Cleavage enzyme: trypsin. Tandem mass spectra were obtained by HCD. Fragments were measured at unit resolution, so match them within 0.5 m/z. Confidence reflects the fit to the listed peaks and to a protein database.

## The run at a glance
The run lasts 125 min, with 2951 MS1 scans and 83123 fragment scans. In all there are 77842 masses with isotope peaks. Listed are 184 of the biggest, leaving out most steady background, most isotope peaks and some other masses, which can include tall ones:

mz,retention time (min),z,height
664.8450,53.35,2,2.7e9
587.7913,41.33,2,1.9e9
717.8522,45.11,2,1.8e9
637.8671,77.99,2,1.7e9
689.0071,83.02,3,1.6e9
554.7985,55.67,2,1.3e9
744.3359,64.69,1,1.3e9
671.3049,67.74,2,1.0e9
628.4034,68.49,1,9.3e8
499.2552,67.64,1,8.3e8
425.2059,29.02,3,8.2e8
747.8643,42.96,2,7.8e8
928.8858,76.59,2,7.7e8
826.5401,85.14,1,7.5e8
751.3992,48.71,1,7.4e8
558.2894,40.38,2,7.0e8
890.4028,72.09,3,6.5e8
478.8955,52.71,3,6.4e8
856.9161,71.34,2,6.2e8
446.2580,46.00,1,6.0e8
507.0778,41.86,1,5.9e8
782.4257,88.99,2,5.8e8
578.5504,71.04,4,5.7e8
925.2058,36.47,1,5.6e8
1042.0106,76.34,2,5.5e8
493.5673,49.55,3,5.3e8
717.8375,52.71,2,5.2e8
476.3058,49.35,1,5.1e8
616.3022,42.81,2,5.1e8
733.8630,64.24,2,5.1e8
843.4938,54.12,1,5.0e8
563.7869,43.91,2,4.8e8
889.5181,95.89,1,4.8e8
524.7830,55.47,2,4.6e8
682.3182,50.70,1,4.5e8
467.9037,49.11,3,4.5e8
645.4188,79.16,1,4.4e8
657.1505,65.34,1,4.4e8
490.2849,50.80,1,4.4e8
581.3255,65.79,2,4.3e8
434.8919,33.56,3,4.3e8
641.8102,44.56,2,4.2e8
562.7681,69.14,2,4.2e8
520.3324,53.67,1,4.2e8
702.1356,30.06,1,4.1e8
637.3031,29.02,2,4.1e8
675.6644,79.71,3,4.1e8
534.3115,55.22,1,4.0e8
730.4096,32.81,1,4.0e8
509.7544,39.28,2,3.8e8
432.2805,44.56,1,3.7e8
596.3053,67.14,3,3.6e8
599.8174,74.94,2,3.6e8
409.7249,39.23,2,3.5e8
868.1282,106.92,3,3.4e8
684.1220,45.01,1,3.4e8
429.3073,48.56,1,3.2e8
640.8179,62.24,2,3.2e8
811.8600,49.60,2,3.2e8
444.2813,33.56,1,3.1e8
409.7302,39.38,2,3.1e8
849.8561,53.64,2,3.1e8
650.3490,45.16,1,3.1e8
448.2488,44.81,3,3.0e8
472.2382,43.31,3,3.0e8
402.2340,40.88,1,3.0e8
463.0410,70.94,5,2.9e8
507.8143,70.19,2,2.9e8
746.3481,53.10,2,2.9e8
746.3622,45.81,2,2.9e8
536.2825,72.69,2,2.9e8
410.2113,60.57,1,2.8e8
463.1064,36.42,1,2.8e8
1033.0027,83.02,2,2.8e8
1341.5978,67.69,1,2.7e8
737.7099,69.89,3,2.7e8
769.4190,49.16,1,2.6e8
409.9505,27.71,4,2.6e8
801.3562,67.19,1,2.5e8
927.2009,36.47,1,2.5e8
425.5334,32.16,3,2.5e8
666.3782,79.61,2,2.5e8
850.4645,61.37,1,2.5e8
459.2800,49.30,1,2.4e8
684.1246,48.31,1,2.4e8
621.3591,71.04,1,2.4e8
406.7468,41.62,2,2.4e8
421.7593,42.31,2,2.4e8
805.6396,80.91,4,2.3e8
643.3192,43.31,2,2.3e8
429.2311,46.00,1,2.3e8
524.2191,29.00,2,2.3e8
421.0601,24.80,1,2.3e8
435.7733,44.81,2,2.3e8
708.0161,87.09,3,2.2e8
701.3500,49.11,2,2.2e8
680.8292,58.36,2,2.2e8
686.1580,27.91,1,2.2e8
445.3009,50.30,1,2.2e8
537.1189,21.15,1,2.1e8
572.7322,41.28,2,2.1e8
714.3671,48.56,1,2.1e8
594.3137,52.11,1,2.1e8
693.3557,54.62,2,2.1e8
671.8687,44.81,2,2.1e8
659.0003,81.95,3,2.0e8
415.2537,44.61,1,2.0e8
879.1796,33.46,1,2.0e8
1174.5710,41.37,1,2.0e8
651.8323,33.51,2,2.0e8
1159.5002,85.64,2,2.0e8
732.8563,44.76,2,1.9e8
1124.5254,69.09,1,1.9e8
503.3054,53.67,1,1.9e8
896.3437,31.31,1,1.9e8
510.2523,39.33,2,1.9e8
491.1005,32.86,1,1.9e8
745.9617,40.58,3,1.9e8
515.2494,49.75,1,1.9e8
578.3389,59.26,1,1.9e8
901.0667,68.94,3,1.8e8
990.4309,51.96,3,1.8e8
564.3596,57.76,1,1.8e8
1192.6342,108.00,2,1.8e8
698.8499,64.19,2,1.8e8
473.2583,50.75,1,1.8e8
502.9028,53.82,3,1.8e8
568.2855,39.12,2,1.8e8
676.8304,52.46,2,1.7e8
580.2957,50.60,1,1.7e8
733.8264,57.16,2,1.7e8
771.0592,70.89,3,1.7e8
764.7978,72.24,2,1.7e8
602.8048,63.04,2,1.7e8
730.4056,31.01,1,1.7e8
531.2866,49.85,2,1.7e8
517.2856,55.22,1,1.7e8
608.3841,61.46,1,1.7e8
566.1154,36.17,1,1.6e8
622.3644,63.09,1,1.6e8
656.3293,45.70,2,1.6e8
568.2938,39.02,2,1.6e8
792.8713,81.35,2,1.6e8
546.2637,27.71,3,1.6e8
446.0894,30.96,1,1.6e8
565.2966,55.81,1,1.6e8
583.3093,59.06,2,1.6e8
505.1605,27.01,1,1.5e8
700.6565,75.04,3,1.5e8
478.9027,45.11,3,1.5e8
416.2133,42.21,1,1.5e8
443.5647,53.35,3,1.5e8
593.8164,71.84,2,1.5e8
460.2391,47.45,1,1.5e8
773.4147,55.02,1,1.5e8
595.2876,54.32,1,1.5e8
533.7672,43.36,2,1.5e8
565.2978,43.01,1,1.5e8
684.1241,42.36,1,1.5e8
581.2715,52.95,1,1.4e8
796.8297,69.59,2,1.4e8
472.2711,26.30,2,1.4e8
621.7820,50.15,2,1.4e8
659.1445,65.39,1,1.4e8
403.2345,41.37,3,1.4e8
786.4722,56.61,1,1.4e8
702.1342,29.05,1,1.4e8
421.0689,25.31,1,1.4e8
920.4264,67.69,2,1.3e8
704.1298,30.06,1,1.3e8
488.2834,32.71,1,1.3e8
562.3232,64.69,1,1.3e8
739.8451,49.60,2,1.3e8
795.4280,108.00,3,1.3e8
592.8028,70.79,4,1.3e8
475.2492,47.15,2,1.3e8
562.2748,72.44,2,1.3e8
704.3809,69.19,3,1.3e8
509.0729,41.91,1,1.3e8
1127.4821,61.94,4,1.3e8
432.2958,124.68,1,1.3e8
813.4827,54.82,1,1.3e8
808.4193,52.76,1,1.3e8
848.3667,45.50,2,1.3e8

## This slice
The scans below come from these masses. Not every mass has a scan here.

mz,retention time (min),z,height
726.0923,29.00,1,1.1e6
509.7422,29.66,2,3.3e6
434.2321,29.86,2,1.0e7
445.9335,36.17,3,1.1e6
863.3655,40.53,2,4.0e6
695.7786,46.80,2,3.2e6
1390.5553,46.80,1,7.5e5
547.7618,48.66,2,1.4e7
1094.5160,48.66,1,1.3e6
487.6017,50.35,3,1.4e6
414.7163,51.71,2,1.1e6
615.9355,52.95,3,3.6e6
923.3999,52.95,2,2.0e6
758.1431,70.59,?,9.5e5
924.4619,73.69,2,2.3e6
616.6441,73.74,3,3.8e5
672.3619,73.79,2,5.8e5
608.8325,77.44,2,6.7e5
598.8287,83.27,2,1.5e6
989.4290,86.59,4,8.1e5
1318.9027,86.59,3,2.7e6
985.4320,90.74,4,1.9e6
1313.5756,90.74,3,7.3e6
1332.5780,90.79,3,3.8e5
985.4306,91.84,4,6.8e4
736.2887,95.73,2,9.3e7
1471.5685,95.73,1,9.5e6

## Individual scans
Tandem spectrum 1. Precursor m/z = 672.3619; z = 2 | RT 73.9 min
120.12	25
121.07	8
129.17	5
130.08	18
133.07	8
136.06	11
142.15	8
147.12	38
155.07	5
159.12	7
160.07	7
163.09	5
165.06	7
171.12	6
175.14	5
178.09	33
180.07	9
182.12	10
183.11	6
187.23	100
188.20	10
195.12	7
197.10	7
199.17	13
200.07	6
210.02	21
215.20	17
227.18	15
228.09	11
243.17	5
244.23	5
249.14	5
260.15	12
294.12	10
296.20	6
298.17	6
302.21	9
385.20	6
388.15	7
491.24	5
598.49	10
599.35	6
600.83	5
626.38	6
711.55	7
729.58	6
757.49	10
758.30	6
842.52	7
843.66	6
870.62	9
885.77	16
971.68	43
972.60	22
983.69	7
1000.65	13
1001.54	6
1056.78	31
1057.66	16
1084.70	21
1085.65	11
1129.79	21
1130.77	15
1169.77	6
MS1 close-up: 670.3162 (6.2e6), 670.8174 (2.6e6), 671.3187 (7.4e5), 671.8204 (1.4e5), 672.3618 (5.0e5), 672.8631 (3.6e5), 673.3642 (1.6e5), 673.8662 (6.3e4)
Putative peptide: TIEDLRDQILGA - 99%
Fragment assignments: 129.17 y2-H2O, 147.12 y2, 187.23 a2, 197.10 b2-H2O, 215.20 b2, 260.15 y3, 598.49 y6-H2O, 711.55 b6-NH3, 885.77 y8, 971.68 b8, 972.60 b8 isotope, 983.69 y9-NH3, 1000.65 y9, 1001.54 y9 isotope, 1084.70 b9, 1085.65 b9 isotope, 1129.79 y10, 1130.77 y10 isotope, 1169.77 a10

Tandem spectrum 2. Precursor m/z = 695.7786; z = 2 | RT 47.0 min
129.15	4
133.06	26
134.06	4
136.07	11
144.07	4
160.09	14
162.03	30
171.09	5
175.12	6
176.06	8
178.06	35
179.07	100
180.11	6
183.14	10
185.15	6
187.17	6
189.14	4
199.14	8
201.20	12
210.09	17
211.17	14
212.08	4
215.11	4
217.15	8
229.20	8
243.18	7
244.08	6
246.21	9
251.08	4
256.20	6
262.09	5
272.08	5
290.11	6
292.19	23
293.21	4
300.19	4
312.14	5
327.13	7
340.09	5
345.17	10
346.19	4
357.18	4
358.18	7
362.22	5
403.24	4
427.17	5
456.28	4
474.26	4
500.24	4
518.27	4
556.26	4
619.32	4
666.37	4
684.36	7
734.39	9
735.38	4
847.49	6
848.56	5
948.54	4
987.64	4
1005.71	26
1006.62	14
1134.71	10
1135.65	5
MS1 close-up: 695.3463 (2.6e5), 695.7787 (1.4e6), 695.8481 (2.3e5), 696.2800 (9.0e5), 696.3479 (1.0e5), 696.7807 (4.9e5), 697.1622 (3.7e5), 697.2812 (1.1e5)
Putative peptide: EVEC(+57.02)TTYSEIC(+57.02) - 99%
Fragment assignments: 136.07 imm Y, 162.03 y1-NH3, 179.07 y1, 201.20 a2, 229.20 b2, 292.19 y2, 340.09 b3-H2O, 358.18 b3, 403.24 y3-H2O, 500.24 b4-H2O, 518.27 b4, 619.32 b5

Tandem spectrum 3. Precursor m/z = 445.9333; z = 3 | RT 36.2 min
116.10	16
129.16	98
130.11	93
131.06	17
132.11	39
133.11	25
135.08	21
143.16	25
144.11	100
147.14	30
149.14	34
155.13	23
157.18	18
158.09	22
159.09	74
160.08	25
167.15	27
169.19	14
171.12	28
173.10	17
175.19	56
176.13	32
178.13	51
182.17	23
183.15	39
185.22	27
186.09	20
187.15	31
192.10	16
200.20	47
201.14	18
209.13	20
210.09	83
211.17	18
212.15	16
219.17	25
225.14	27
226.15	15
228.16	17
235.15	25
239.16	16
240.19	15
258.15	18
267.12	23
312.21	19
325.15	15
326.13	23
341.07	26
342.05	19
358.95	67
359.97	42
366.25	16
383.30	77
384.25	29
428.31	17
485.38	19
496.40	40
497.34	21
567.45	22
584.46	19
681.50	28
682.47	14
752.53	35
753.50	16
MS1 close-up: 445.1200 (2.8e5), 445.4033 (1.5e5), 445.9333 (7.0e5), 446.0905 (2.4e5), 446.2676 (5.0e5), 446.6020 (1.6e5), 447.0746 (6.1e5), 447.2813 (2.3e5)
Putative peptide: LGSAALAAPVGRPR - 90%
Fragment assignments: 143.16 a2, 157.18 y1-H2O, 171.12 b2, 175.19 y1, 258.15 b3, 428.31 y3, 485.38 y4, 567.45 y5-NH3, 584.46 y5, 681.50 y6, 682.47 y6 isotope, 752.53 y7 or b9

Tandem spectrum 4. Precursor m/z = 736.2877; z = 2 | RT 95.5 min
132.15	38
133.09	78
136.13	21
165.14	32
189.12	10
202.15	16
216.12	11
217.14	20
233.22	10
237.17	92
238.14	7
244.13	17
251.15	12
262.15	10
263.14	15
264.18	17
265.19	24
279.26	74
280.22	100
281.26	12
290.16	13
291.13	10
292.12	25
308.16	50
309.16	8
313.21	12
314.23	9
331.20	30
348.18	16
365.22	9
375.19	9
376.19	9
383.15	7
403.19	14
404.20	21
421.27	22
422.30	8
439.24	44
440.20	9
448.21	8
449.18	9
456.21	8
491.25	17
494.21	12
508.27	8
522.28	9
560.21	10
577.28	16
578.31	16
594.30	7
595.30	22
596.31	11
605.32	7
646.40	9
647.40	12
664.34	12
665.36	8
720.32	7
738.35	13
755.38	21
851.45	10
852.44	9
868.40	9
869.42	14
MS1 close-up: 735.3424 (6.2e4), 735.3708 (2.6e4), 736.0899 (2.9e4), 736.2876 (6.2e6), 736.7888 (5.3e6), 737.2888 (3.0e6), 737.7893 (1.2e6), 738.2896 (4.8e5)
Putative peptide: TYSNEC(+57.02)MFC(+57.02)FL - 99%
Fragment assignments: 132.15 y1, 136.13 imm Y, 237.17 a2, 265.19 b2, 279.26 y2, 421.27 y3-H2O, 422.30 y3-H2O isotope, 439.24 y3, 440.20 y3 isotope, 448.21 b4-H2O, 449.18 b4-NH3, 577.28 b5-H2O, 595.30 b5, 596.31 b5 isotope, 738.35 b6-NH3, 755.38 b6, 868.40 b7-H2O

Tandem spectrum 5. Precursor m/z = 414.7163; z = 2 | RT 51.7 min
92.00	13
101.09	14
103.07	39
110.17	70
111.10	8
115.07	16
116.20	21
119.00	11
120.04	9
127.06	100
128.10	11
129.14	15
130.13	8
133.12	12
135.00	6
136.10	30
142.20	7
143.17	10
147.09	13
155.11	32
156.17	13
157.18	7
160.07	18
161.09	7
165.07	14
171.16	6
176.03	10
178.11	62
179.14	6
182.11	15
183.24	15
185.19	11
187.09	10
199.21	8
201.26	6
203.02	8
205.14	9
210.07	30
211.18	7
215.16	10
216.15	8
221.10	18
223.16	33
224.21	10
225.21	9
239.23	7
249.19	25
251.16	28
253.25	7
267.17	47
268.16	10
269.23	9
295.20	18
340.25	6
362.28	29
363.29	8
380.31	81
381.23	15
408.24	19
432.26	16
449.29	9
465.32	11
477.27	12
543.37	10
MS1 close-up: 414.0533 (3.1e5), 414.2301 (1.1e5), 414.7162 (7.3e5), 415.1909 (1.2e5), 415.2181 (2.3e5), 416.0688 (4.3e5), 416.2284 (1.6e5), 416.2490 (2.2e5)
Putative peptide: GPLEHLY - 95%
Fragment assignments: 110.17 imm H, 127.06 a2, 136.10 imm Y, 155.11 b2, 182.11 y1, 295.20 y2, 432.26 y3

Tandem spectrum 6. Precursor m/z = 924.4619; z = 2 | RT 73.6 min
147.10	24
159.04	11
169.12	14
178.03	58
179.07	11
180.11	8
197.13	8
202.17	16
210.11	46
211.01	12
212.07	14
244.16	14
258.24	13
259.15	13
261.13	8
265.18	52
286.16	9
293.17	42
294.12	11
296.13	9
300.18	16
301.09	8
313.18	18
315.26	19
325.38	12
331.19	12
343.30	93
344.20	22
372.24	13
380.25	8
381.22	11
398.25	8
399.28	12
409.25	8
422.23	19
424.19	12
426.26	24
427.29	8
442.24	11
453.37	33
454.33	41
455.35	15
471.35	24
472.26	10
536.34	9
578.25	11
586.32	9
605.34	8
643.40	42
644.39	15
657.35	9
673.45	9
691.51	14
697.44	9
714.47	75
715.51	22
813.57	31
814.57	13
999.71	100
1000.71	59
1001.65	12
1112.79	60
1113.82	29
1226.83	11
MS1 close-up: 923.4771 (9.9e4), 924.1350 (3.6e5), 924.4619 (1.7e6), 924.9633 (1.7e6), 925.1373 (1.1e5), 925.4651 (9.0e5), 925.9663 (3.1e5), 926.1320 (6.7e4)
Putative peptide: YEENSLIWVAGDQPVK - 99%
Fragment assignments: 147.10 y1, 159.04 imm W, 265.18 a2, 293.17 b2, 325.38 y3-H2O, 343.30 y3, 422.23 b3, 453.37 y4-H2O, 454.33 y4-NH3, 455.35 y4-NH3 isotope, 471.35 y4, 472.26 y4 isotope, 536.34 b4, 586.32 y5, 605.34 b5-H2O, 643.40 y6, 644.39 y6 isotope, 697.44 y7-NH3, 714.47 y7, 715.51 y7 isotope, 813.57 y8, 814.57 y8 isotope, 999.71 y9, 1000.71 y9 isotope, 1112.79 y10, 1113.82 y10 isotope

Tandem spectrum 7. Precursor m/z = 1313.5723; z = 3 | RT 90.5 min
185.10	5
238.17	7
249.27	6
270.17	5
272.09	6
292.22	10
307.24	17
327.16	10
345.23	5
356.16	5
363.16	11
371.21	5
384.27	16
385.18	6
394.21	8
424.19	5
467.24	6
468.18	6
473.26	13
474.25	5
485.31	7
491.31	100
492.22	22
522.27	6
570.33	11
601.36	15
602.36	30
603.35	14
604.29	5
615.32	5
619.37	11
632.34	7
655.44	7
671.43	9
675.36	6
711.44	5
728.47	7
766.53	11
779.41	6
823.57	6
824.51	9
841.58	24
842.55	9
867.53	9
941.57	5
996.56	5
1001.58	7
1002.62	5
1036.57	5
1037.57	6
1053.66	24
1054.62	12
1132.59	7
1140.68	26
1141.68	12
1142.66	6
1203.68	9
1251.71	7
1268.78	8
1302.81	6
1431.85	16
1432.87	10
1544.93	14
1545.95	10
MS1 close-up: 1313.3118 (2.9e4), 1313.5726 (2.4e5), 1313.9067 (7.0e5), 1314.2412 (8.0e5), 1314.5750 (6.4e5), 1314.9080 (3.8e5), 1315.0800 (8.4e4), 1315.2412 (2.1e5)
Putative peptide: ADPSAQTGIC(+57.02)MAVEGDNC(+57.02)VFDGVIYQSGETFQPSC(+57.02)K - 99%
Fragment assignments: 307.24 y2, 371.21 b4, 394.21 y3, 473.26 y4-H2O, 474.25 y4-H2O isotope, 491.31 y4, 492.22 y4 isotope, 570.33 b6, 601.36 y5-H2O, 602.36 y5-NH3 or b12^2, 619.37 y5, 671.43 b7, 711.44 b8-NH3, 728.47 b8, 766.53 y6, 823.57 b9-H2O, 824.51 b9-NH3, 841.58 b9, 842.55 b9 isotope, 867.53 y7, 996.56 y8, 1001.58 b10, 1002.62 b10 isotope, 1036.57 y9-NH3, 1053.66 y9, 1054.62 y9 isotope, 1132.59 b11, 1140.68 y10, 1141.68 y10 isotope, 1203.68 b12, 1251.71 y11-NH3, 1268.78 y11, 1302.81 b13, 1431.85 y12 or b14, 1544.93 y13, 1545.95 y13 isotope

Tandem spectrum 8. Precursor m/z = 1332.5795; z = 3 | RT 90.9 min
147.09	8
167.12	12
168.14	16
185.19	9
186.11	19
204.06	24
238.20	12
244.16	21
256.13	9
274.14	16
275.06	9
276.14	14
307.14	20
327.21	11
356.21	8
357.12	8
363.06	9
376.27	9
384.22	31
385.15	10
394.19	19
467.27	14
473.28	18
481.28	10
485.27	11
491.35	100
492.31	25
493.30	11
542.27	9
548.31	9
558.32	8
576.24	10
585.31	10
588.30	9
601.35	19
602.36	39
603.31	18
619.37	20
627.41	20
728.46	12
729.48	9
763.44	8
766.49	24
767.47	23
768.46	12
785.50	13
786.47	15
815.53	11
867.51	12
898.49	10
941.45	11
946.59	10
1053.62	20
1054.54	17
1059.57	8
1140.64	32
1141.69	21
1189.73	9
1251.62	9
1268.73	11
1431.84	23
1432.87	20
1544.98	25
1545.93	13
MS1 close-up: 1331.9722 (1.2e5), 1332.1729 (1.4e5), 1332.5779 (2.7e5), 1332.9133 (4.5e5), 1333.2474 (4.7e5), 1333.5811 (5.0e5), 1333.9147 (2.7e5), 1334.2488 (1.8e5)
Relative to scan 7, the neutral mass is about 57.02 Da heavier. The peaks in common include scan 7's y3, y4, y5, y6, y7, y9, y10 and y11. Moved by the same mass: scan 7's b6 to 627.41, b7 to 728.46, b8 to 785.50, b9 to 898.49, b11 to 1189.73.
Putative peptide: (+57.02)-ADPSAQTGIC(+57.02)MAVEGDNC(+57.02)VFDGVIYQSGETFQPSC(+57.02)K - 65%; or AD(+57.02)PSAQTGIC(+57.02)MAVEGDNC(+57.02)VFDGVIYQSGETFQPSC(+57.02)K - 5%
Fragment assignments (top candidate): 244.16 b2, 307.14 y2, 376.27 y3-H2O, 394.19 y3, 481.28 b5-H2O, 491.35 y4, 492.31 y4 isotope, 602.36 y5-NH3, 603.31 y5-NH3 isotope, 619.37 y5, 627.41 b6, 728.46 b7, 766.49 y6, 785.50 b8, 867.51 y7, 898.49 b9, 1053.62 y9, 1054.54 y9 isotope, 1140.64 y10, 1141.69 y10 isotope, 1189.73 b11, 1251.62 y11-NH3, 1268.73 y11, 1431.84 y12, 1432.87 y12 isotope

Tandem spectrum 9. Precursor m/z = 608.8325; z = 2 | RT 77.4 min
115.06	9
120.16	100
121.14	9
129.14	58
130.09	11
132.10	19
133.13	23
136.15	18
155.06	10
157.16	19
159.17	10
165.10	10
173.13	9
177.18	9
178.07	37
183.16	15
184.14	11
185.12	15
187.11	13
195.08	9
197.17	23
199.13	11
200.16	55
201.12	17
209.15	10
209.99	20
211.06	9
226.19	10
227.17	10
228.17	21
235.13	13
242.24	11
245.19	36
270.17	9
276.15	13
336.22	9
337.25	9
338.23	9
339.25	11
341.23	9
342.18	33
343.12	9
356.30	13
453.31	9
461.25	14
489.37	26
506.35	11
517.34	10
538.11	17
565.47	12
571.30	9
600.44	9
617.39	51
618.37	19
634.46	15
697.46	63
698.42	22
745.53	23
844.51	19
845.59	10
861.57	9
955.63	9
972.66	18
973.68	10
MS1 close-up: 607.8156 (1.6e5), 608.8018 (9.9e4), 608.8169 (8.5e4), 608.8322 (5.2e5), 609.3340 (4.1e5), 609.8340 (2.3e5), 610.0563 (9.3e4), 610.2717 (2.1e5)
Putative peptide: NLKPEDFQLL - 99%
Fragment assignments: 120.16 imm F, 132.10 y1, 200.16 a2, 227.17 y2-H2O, 228.17 b2, 245.19 y2, 339.25 b3-NH3, 356.30 b3, 453.31 b4, 697.46 b6, 698.42 b6 isotope, 844.51 b7, 845.59 b7 isotope, 861.57 y7, 972.66 b8, 973.68 b8 isotope

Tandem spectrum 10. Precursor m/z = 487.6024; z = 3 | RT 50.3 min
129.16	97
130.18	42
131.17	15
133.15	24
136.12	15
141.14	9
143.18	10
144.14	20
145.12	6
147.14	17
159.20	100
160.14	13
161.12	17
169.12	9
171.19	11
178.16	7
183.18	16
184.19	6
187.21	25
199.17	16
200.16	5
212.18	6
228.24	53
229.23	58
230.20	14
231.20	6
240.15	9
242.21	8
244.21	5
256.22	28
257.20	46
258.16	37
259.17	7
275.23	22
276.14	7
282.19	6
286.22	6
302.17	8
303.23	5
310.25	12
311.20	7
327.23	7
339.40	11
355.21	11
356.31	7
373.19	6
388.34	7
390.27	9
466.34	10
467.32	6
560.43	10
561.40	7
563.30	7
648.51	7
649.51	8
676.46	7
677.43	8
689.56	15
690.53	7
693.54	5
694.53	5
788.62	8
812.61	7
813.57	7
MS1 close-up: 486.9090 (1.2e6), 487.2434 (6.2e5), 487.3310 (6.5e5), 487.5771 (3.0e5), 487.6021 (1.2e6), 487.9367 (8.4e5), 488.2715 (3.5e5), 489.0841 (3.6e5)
Putative peptide: SVVSANDVSDVIKK - 99%
Fragment assignments: 129.16 y1-H2O, 147.14 y1, 159.20 a2, 169.12 b2-H2O, 187.21 b2, 257.20 y2-H2O, 275.23 y2, 286.22 b3, 355.21 b4-H2O, 373.19 b4, 388.34 y3, 689.56 y6, 690.53 y6 isotope, 788.62 y7

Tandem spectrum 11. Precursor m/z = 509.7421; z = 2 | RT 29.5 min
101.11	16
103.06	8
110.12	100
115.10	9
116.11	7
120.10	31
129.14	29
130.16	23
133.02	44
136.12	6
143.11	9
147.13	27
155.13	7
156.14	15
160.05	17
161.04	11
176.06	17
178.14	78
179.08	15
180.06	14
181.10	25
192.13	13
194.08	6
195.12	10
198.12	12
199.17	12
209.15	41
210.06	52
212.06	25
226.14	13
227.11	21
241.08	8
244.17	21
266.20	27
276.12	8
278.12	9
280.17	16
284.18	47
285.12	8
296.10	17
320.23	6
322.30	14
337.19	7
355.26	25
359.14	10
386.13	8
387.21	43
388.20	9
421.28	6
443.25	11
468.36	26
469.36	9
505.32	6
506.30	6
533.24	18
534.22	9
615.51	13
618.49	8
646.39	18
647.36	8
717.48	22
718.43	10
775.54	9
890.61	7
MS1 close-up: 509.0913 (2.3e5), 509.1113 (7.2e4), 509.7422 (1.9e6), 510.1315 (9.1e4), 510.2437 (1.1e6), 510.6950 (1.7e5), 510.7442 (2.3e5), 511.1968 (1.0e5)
Putative peptide: QDC(+57.02)FLAHK - 99%
Fragment assignments: 101.11 a1, 110.12 imm H, 120.10 imm F, 129.14 y1-H2O, 147.13 y1, 226.14 b2-H2O, 227.11 b2-NH3, 244.17 b2, 266.20 y2-H2O, 284.18 y2, 337.19 y3-H2O, 355.26 y3, 386.13 b3-H2O, 387.21 b3-NH3, 388.20 b3-NH3 isotope, 468.36 y4, 469.36 y4 isotope, 533.24 b4-H2O, 615.51 y5, 646.39 b5-H2O, 647.36 b5-H2O isotope, 775.54 y6, 890.61 y7

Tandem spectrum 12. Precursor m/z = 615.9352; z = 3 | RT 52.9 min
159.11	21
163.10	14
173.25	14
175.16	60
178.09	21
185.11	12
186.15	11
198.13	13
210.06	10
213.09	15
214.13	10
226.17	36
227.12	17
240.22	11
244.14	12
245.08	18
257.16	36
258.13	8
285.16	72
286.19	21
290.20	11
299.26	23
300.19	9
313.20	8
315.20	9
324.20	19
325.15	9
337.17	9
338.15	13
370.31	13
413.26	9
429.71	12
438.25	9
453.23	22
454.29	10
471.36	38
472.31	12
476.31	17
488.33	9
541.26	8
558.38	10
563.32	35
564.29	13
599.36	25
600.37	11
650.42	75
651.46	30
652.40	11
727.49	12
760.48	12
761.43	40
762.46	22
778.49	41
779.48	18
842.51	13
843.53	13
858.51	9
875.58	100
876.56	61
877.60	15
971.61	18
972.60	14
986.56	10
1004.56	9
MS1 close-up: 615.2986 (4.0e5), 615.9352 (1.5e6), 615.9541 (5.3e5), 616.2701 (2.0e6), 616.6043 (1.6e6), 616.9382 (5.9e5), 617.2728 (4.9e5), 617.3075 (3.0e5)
Putative peptide: HFWQQDEPQSSWDR - 99%
Fragment assignments: 159.11 imm W, 175.16 y1, 257.16 a2, 285.16 b2, 290.20 y2, 438.25 y7^2, 471.36 b3, 472.31 b3 isotope, 476.31 y3, 563.32 y4, 564.29 y4 isotope, 599.36 b4, 600.37 b4 isotope, 650.42 y5, 651.46 y5 isotope, 727.49 b5, 760.48 y6-H2O, 761.43 y6-NH3, 762.46 y6-NH3 isotope, 778.49 y6, 779.48 y6 isotope, 842.51 b6, 858.51 y7-NH3, 875.58 y7, 876.56 y7 isotope, 1004.56 y8

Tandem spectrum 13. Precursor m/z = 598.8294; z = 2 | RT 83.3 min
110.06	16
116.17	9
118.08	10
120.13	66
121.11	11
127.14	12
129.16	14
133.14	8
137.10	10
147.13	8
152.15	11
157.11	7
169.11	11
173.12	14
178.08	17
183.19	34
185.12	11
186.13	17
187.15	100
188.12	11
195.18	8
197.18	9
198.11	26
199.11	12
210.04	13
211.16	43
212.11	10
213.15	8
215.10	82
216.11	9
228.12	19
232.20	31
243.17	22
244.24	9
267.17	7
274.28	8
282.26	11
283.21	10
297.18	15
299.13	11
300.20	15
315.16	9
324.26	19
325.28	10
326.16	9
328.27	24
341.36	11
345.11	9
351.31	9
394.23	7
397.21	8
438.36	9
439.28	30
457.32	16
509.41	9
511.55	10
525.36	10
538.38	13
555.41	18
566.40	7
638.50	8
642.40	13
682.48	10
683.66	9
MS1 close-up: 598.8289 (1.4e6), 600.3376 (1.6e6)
Putative peptide: DVLEGQPLLNV - 99%
Fragment assignments: 118.08 y1, 187.15 a2, 197.18 b2-H2O, 215.10 b2, 232.20 y2, 300.20 a3, 328.27 b3, 439.28 b4-H2O, 457.32 b4, 538.38 y5-NH3, 555.41 y5, 642.40 b6

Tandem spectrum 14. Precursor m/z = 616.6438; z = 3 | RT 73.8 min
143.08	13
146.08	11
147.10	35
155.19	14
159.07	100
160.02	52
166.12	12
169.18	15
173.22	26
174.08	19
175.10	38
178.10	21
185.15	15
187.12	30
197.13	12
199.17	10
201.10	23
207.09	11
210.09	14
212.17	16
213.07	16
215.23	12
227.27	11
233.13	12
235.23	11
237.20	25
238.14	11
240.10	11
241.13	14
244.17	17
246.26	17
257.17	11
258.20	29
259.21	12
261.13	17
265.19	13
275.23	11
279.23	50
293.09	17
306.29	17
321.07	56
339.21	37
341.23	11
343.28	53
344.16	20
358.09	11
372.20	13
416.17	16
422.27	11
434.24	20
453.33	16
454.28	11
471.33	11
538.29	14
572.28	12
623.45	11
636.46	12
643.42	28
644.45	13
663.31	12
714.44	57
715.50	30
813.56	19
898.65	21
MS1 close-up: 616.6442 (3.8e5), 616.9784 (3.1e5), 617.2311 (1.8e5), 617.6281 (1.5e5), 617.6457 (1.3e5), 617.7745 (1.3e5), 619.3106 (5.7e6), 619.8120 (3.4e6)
The same neutral mass as scan 6, at another charge and at about the same time. Recurring here: scan 6's b2, b3, y1, y3, y4, y6, y7 and y8.
Putative peptide: YEENSLIWVAGDQPVK - 99%
Fragment assignments: 147.10 y1, 159.07 imm W, 246.26 y2, 265.19 a2, 293.09 b2, 343.28 y3, 422.27 b3, 453.33 y4-H2O, 471.33 y4, 643.42 y6, 644.45 y6 isotope, 714.44 y7, 715.50 y7 isotope, 813.56 y8

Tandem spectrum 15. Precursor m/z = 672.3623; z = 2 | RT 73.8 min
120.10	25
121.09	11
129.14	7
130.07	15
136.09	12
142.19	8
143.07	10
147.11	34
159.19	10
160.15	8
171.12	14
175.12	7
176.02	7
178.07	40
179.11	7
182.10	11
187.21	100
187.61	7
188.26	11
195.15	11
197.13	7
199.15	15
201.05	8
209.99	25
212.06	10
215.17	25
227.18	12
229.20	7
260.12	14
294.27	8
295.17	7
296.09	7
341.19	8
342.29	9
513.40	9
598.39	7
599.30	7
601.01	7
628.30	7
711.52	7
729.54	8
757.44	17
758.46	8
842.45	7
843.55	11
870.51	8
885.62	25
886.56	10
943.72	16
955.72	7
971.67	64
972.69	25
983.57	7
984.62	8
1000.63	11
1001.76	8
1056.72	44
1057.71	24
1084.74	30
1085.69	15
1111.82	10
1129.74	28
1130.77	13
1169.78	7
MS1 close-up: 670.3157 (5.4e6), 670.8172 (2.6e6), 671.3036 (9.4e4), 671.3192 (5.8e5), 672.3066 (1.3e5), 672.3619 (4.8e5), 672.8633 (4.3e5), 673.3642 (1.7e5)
The same precursor as scan 1 and at about the same time. The peaks in common include that scan's b2, b8, b9, y2, y3, y8, y9 and y10.
Putative peptide: TIEDLRDQILGA - 99%
Fragment assignments: 129.14 y2-H2O, 147.11 y2, 187.21 a2, 197.13 b2-H2O, 215.17 b2, 260.12 y3, 598.39 y6-H2O, 711.52 b6-NH3, 843.55 b7, 885.62 y8, 886.56 y8 isotope, 971.67 b8, 972.69 b8 isotope, 983.57 y9-NH3, 1000.63 y9, 1001.76 y9 isotope, 1084.74 b9, 1085.69 b9 isotope, 1129.74 y10, 1130.77 y10 isotope, 1169.78 a10

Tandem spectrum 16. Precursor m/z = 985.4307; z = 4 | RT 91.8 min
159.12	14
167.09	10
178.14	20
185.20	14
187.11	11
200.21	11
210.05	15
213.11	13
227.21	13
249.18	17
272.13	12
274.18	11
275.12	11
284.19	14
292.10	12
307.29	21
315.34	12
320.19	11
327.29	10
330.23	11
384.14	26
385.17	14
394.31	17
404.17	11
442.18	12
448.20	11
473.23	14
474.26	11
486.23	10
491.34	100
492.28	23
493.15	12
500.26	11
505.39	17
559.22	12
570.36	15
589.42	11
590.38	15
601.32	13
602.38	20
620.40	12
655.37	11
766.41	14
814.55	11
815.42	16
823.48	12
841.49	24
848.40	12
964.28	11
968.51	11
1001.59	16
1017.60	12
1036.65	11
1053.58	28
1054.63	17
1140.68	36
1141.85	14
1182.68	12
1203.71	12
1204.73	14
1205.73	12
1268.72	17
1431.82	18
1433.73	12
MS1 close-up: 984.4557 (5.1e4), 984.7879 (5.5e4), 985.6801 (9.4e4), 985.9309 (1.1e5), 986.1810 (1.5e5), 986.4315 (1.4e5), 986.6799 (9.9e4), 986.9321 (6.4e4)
The same neutral mass as scan 7, in a different charge state. Shared peaks include scan 7's b12, y2, y3, y4, y6, y9, y10 and y11.
Putative peptide: ADPSAQTGIC(+57.02)MAVEGDNC(+57.02)VFDGVIYQSGETFQPSC(+57.02)K - 90%
Fragment assignments: 159.12 a2, 187.11 b2, 284.19 b3, 307.29 y2, 394.31 y3, 442.18 b5, 491.34 y4, 492.28 y4 isotope, 570.36 b6, 602.38 y5-NH3 or b12^2, 766.41 y6, 823.48 b9-H2O, 841.49 b9, 1001.59 b10, 1053.58 y9, 1054.63 y9 isotope, 1140.68 y10, 1141.85 y10 isotope, 1203.71 b12, 1268.72 y11, 1431.82 y12 or b14

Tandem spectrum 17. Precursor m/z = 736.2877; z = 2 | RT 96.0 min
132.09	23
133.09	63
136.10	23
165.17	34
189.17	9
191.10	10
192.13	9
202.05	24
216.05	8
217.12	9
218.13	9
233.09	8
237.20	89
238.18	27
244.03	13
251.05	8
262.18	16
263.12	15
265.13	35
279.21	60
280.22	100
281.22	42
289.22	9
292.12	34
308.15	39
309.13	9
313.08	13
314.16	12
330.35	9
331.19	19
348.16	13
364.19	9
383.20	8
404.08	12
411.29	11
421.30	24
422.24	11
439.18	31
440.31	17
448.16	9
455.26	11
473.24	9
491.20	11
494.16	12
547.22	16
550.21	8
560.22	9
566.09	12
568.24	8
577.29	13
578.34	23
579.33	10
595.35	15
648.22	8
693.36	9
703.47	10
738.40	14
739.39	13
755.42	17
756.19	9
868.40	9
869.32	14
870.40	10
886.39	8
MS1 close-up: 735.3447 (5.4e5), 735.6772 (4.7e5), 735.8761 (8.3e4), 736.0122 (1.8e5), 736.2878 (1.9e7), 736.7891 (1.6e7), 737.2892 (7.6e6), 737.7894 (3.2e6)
Same precursor as scan 4. The peaks in common include scan 4's b2, b5, b6, y1, y2 and y3.
Putative peptide: TYSNEC(+57.02)MFC(+57.02)FL - 99%
Fragment assignments: 132.09 y1, 136.10 imm Y, 237.20 a2, 265.13 b2, 279.21 y2, 439.18 y3, 448.16 b4-H2O, 568.24 y4-H2O, 577.29 b5-H2O, 595.35 b5, 755.42 b6, 868.40 b7-H2O, 869.32 b7-NH3, 870.40 b7-NH3 isotope, 886.39 b7

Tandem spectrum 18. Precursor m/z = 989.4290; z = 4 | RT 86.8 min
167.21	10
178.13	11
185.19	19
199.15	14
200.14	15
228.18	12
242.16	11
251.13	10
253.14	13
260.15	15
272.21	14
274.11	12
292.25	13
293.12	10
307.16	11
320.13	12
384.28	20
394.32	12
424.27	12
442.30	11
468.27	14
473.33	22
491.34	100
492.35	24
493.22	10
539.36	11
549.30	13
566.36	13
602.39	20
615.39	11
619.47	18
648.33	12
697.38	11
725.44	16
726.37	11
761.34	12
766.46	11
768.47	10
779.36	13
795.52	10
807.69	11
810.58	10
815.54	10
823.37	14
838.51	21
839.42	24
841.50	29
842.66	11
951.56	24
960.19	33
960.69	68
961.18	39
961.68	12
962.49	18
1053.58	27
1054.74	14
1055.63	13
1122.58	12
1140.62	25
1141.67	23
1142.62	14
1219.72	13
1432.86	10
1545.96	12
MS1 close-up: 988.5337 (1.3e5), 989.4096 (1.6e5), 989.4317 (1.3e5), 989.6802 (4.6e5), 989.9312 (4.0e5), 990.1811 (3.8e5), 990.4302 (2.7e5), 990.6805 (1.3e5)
Against scan 7, the neutral mass is about 15.99 Da heavier. Recurring here: scan 7's b9, y2, y3, y4, y5, y6, y9 and y10. Moved by the same mass: that scan's b12 to 1219.72.
Putative peptide: ADPSAQTGIC(+57.02)M(+15.99)AVEGDNC(+57.02)VFDGVIYQSGETFQPSC(+57.02)K - 90%
Fragment assignments: 307.16 y2, 394.32 y3, 424.27 b5-H2O, 442.30 b5, 473.33 y4-H2O, 491.34 y4, 492.35 y4 isotope, 602.39 y5-NH3, 619.47 y5, 766.46 y6, 841.50 b9, 842.66 b9 isotope, 1053.58 y9, 1054.74 y9 isotope, 1122.58 y10-H2O, 1140.62 y10, 1141.67 y10 isotope, 1219.72 b12

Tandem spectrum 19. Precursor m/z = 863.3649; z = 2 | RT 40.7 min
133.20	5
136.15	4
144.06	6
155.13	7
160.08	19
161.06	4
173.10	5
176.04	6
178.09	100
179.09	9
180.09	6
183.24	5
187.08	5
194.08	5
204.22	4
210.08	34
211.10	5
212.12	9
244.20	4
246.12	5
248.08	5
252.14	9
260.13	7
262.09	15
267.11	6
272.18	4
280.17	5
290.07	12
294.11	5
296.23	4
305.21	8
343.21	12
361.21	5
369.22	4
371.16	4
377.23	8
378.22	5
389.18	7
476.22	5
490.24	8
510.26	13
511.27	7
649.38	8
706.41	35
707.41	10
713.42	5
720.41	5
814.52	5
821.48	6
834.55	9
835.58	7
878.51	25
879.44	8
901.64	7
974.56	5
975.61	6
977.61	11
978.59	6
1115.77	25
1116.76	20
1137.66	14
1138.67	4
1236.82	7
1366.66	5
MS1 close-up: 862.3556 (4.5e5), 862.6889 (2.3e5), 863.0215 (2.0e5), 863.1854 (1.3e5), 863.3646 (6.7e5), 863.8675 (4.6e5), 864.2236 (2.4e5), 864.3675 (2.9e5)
Putative peptide: LSC(+57.02)EVC(+57.02)VGDGPSC(+57.02)TGK - 99%
Fragment assignments: 173.10 a2, 183.24 b2-H2O, 204.22 y2, 305.21 y3, 343.21 b3-H2O, 361.21 b3, 490.24 b4, 649.38 y6, 706.41 y7, 707.41 y7 isotope, 821.48 y8, 878.51 y9, 879.44 y9 isotope, 977.61 y10, 978.59 y10 isotope, 1137.66 y11, 1138.67 y11 isotope, 1236.82 y12

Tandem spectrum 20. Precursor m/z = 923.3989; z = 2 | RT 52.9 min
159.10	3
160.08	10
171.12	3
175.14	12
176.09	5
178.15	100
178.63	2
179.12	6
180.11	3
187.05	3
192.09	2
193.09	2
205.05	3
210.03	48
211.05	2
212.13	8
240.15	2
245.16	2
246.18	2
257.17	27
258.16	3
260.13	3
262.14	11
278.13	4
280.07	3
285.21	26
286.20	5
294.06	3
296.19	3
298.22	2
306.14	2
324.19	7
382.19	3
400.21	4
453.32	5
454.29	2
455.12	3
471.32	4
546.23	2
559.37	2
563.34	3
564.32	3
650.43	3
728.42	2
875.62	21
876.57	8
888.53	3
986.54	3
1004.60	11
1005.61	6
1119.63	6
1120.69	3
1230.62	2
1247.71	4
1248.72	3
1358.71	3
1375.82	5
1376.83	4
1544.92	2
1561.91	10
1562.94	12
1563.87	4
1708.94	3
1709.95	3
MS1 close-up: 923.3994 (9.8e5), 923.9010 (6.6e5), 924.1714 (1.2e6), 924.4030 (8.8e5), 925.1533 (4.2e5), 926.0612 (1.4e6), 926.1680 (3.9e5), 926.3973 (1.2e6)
Same neutral mass as scan 12, at another charge and at about the same time. The peaks in common include scan 12's b2, b3, y1, y4, y5, y7 and y8.
Putative peptide: HFWQQDEPQSSWDR - 99%
Fragment assignments: 159.10 imm W, 175.14 y1, 257.17 a2, 285.21 b2, 453.32 b3-H2O, 471.32 b3, 563.34 y4, 650.43 y5, 875.62 y7, 876.57 y7 isotope, 986.54 y8-H2O, 1004.60 y8, 1005.61 y8 isotope, 1119.63 y9, 1120.69 y9 isotope, 1230.62 y10-NH3, 1247.71 y10, 1248.72 y10 isotope, 1358.71 y11-NH3, 1375.82 y11, 1376.83 y11 isotope, 1544.92 y12-NH3, 1561.91 y12, 1562.94 y12 isotope, 1708.94 y13, 1709.95 y13 isotope

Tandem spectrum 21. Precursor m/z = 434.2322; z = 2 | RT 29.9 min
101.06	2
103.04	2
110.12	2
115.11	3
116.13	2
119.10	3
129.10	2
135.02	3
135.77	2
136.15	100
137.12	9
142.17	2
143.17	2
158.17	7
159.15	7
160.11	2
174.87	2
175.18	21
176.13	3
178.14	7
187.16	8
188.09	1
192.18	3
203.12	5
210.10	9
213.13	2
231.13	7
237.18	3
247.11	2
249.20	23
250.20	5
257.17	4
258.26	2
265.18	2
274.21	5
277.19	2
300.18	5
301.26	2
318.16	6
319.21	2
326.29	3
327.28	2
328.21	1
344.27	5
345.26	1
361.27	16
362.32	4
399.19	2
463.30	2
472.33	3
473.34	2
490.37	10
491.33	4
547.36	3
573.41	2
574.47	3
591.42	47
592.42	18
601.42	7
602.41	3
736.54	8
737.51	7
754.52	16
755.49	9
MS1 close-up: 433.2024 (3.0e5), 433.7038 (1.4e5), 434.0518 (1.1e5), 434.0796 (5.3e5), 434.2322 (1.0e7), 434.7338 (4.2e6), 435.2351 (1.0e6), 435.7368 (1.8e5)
Putative peptide: YITEVSR - 60%
Fragment assignments: 158.17 y1-NH3, 175.18 y1, 249.20 a2, 277.19 b2, 361.27 y3, 362.32 y3 isotope, 472.33 y4-H2O, 490.37 y4, 491.33 y4 isotope, 573.41 y5-H2O, 591.42 y5, 592.42 y5 isotope

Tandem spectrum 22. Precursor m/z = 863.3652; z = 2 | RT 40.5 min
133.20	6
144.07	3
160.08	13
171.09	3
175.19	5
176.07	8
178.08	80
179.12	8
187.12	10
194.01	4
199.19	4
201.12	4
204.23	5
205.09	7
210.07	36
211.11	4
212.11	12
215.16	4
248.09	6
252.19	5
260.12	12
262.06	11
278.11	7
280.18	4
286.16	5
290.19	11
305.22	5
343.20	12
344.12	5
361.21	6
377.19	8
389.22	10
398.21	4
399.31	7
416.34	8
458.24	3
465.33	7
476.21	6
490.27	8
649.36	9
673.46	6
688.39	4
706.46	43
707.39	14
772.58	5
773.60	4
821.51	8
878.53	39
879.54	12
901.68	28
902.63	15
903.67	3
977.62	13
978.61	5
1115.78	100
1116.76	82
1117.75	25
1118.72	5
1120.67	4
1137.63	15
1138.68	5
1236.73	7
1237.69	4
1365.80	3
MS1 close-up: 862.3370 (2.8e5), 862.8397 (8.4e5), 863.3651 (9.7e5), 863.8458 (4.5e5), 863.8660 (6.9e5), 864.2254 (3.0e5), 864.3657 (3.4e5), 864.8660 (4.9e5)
The same precursor as scan 19 and at about the same time. Recurring here: that scan's y3, y6, y7, y8, y9, y10, y11 and y12.
Putative peptide: LSC(+57.02)EVC(+57.02)VGDGPSC(+57.02)TGK - 99%
Fragment assignments: 201.12 b2, 204.23 y2, 305.22 y3, 343.20 b3-H2O, 361.21 b3, 465.33 y4, 490.27 b4, 649.36 y6, 688.39 y7-H2O, 706.46 y7, 707.39 y7 isotope, 821.51 y8, 878.53 y9, 879.54 y9 isotope, 977.62 y10, 978.61 y10 isotope, 1120.67 y11-NH3, 1137.63 y11, 1138.68 y11 isotope, 1236.73 y12, 1237.69 y12 isotope, 1365.80 y13

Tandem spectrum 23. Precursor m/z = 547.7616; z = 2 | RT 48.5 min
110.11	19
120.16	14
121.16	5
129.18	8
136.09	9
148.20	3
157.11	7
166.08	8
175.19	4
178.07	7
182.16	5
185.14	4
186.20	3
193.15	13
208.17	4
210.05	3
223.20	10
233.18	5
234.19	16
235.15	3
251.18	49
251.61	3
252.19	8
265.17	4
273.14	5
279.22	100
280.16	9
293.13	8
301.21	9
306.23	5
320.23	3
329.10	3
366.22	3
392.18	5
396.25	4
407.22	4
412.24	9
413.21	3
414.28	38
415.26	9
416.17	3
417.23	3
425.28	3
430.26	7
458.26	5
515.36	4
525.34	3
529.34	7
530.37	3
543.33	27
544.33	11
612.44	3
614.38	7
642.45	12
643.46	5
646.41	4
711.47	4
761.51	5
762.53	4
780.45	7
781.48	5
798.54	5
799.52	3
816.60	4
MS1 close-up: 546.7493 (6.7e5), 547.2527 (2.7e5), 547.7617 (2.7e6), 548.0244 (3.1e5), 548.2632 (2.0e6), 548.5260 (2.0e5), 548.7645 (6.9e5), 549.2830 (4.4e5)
Putative peptide: LHYEVSSPY - 99%
Fragment assignments: 110.11 imm H, 136.09 imm Y, 182.16 y1, 223.20 a2, 233.18 b2-H2O, 234.19 b2-NH3, 251.18 b2, 279.22 y2, 366.22 y3, 396.25 b3-H2O, 414.28 b3, 415.26 b3 isotope, 515.36 a4, 525.34 b4-H2O, 543.33 b4, 544.33 b4 isotope, 614.38 a5, 642.45 b5, 643.46 b5 isotope, 711.47 b6-H2O

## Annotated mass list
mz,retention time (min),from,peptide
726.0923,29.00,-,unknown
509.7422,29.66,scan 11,QDC(+57.02)FLAHK
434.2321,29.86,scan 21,YITEVSR (uncertain)
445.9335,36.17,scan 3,LGSAALAAPVGRPR
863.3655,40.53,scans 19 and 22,LSC(+57.02)EVC(+57.02)VGDGPSC(+57.02)TGK
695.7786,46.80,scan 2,EVEC(+57.02)TTYSEIC(+57.02)
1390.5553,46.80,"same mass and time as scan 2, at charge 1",EVEC(+57.02)TTYSEIC(+57.02)
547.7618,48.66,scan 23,LHYEVSSPY
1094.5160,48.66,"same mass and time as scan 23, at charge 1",LHYEVSSPY
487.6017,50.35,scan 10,SVVSANDVSDVIKK
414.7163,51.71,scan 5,GPLEHLY
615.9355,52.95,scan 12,HFWQQDEPQSSWDR
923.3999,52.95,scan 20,HFWQQDEPQSSWDR
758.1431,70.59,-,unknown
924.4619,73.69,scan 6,YEENSLIWVAGDQPVK
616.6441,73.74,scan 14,YEENSLIWVAGDQPVK
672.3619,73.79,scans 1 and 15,TIEDLRDQILGA
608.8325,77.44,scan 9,NLKPEDFQLL
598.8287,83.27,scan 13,DVLEGQPLLNV
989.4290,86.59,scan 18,ADPSAQTGIC(+57.02)M(+15.99)AVEGDNC(+57.02)VFDGVIYQSGETFQPSC(+57.02)K
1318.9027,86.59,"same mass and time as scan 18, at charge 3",ADPSAQTGIC(+57.02)M(+15.99)AVEGDNC(+57.02)VFDGVIYQSGETFQPSC(+57.02)K
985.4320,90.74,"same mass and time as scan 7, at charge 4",ADPSAQTGIC(+57.02)MAVEGDNC(+57.02)VFDGVIYQSGETFQPSC(+57.02)K
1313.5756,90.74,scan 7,ADPSAQTGIC(+57.02)MAVEGDNC(+57.02)VFDGVIYQSGETFQPSC(+57.02)K
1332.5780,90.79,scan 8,(+57.02)-ADPSAQTGIC(+57.02)MAVEGDNC(+57.02)VFDGVIYQSGETFQPSC(+57.02)K (uncertain)
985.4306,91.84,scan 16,ADPSAQTGIC(+57.02)MAVEGDNC(+57.02)VFDGVIYQSGETFQPSC(+57.02)K
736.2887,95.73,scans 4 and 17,TYSNEC(+57.02)MFC(+57.02)FL
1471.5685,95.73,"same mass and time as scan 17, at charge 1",TYSNEC(+57.02)MFC(+57.02)FL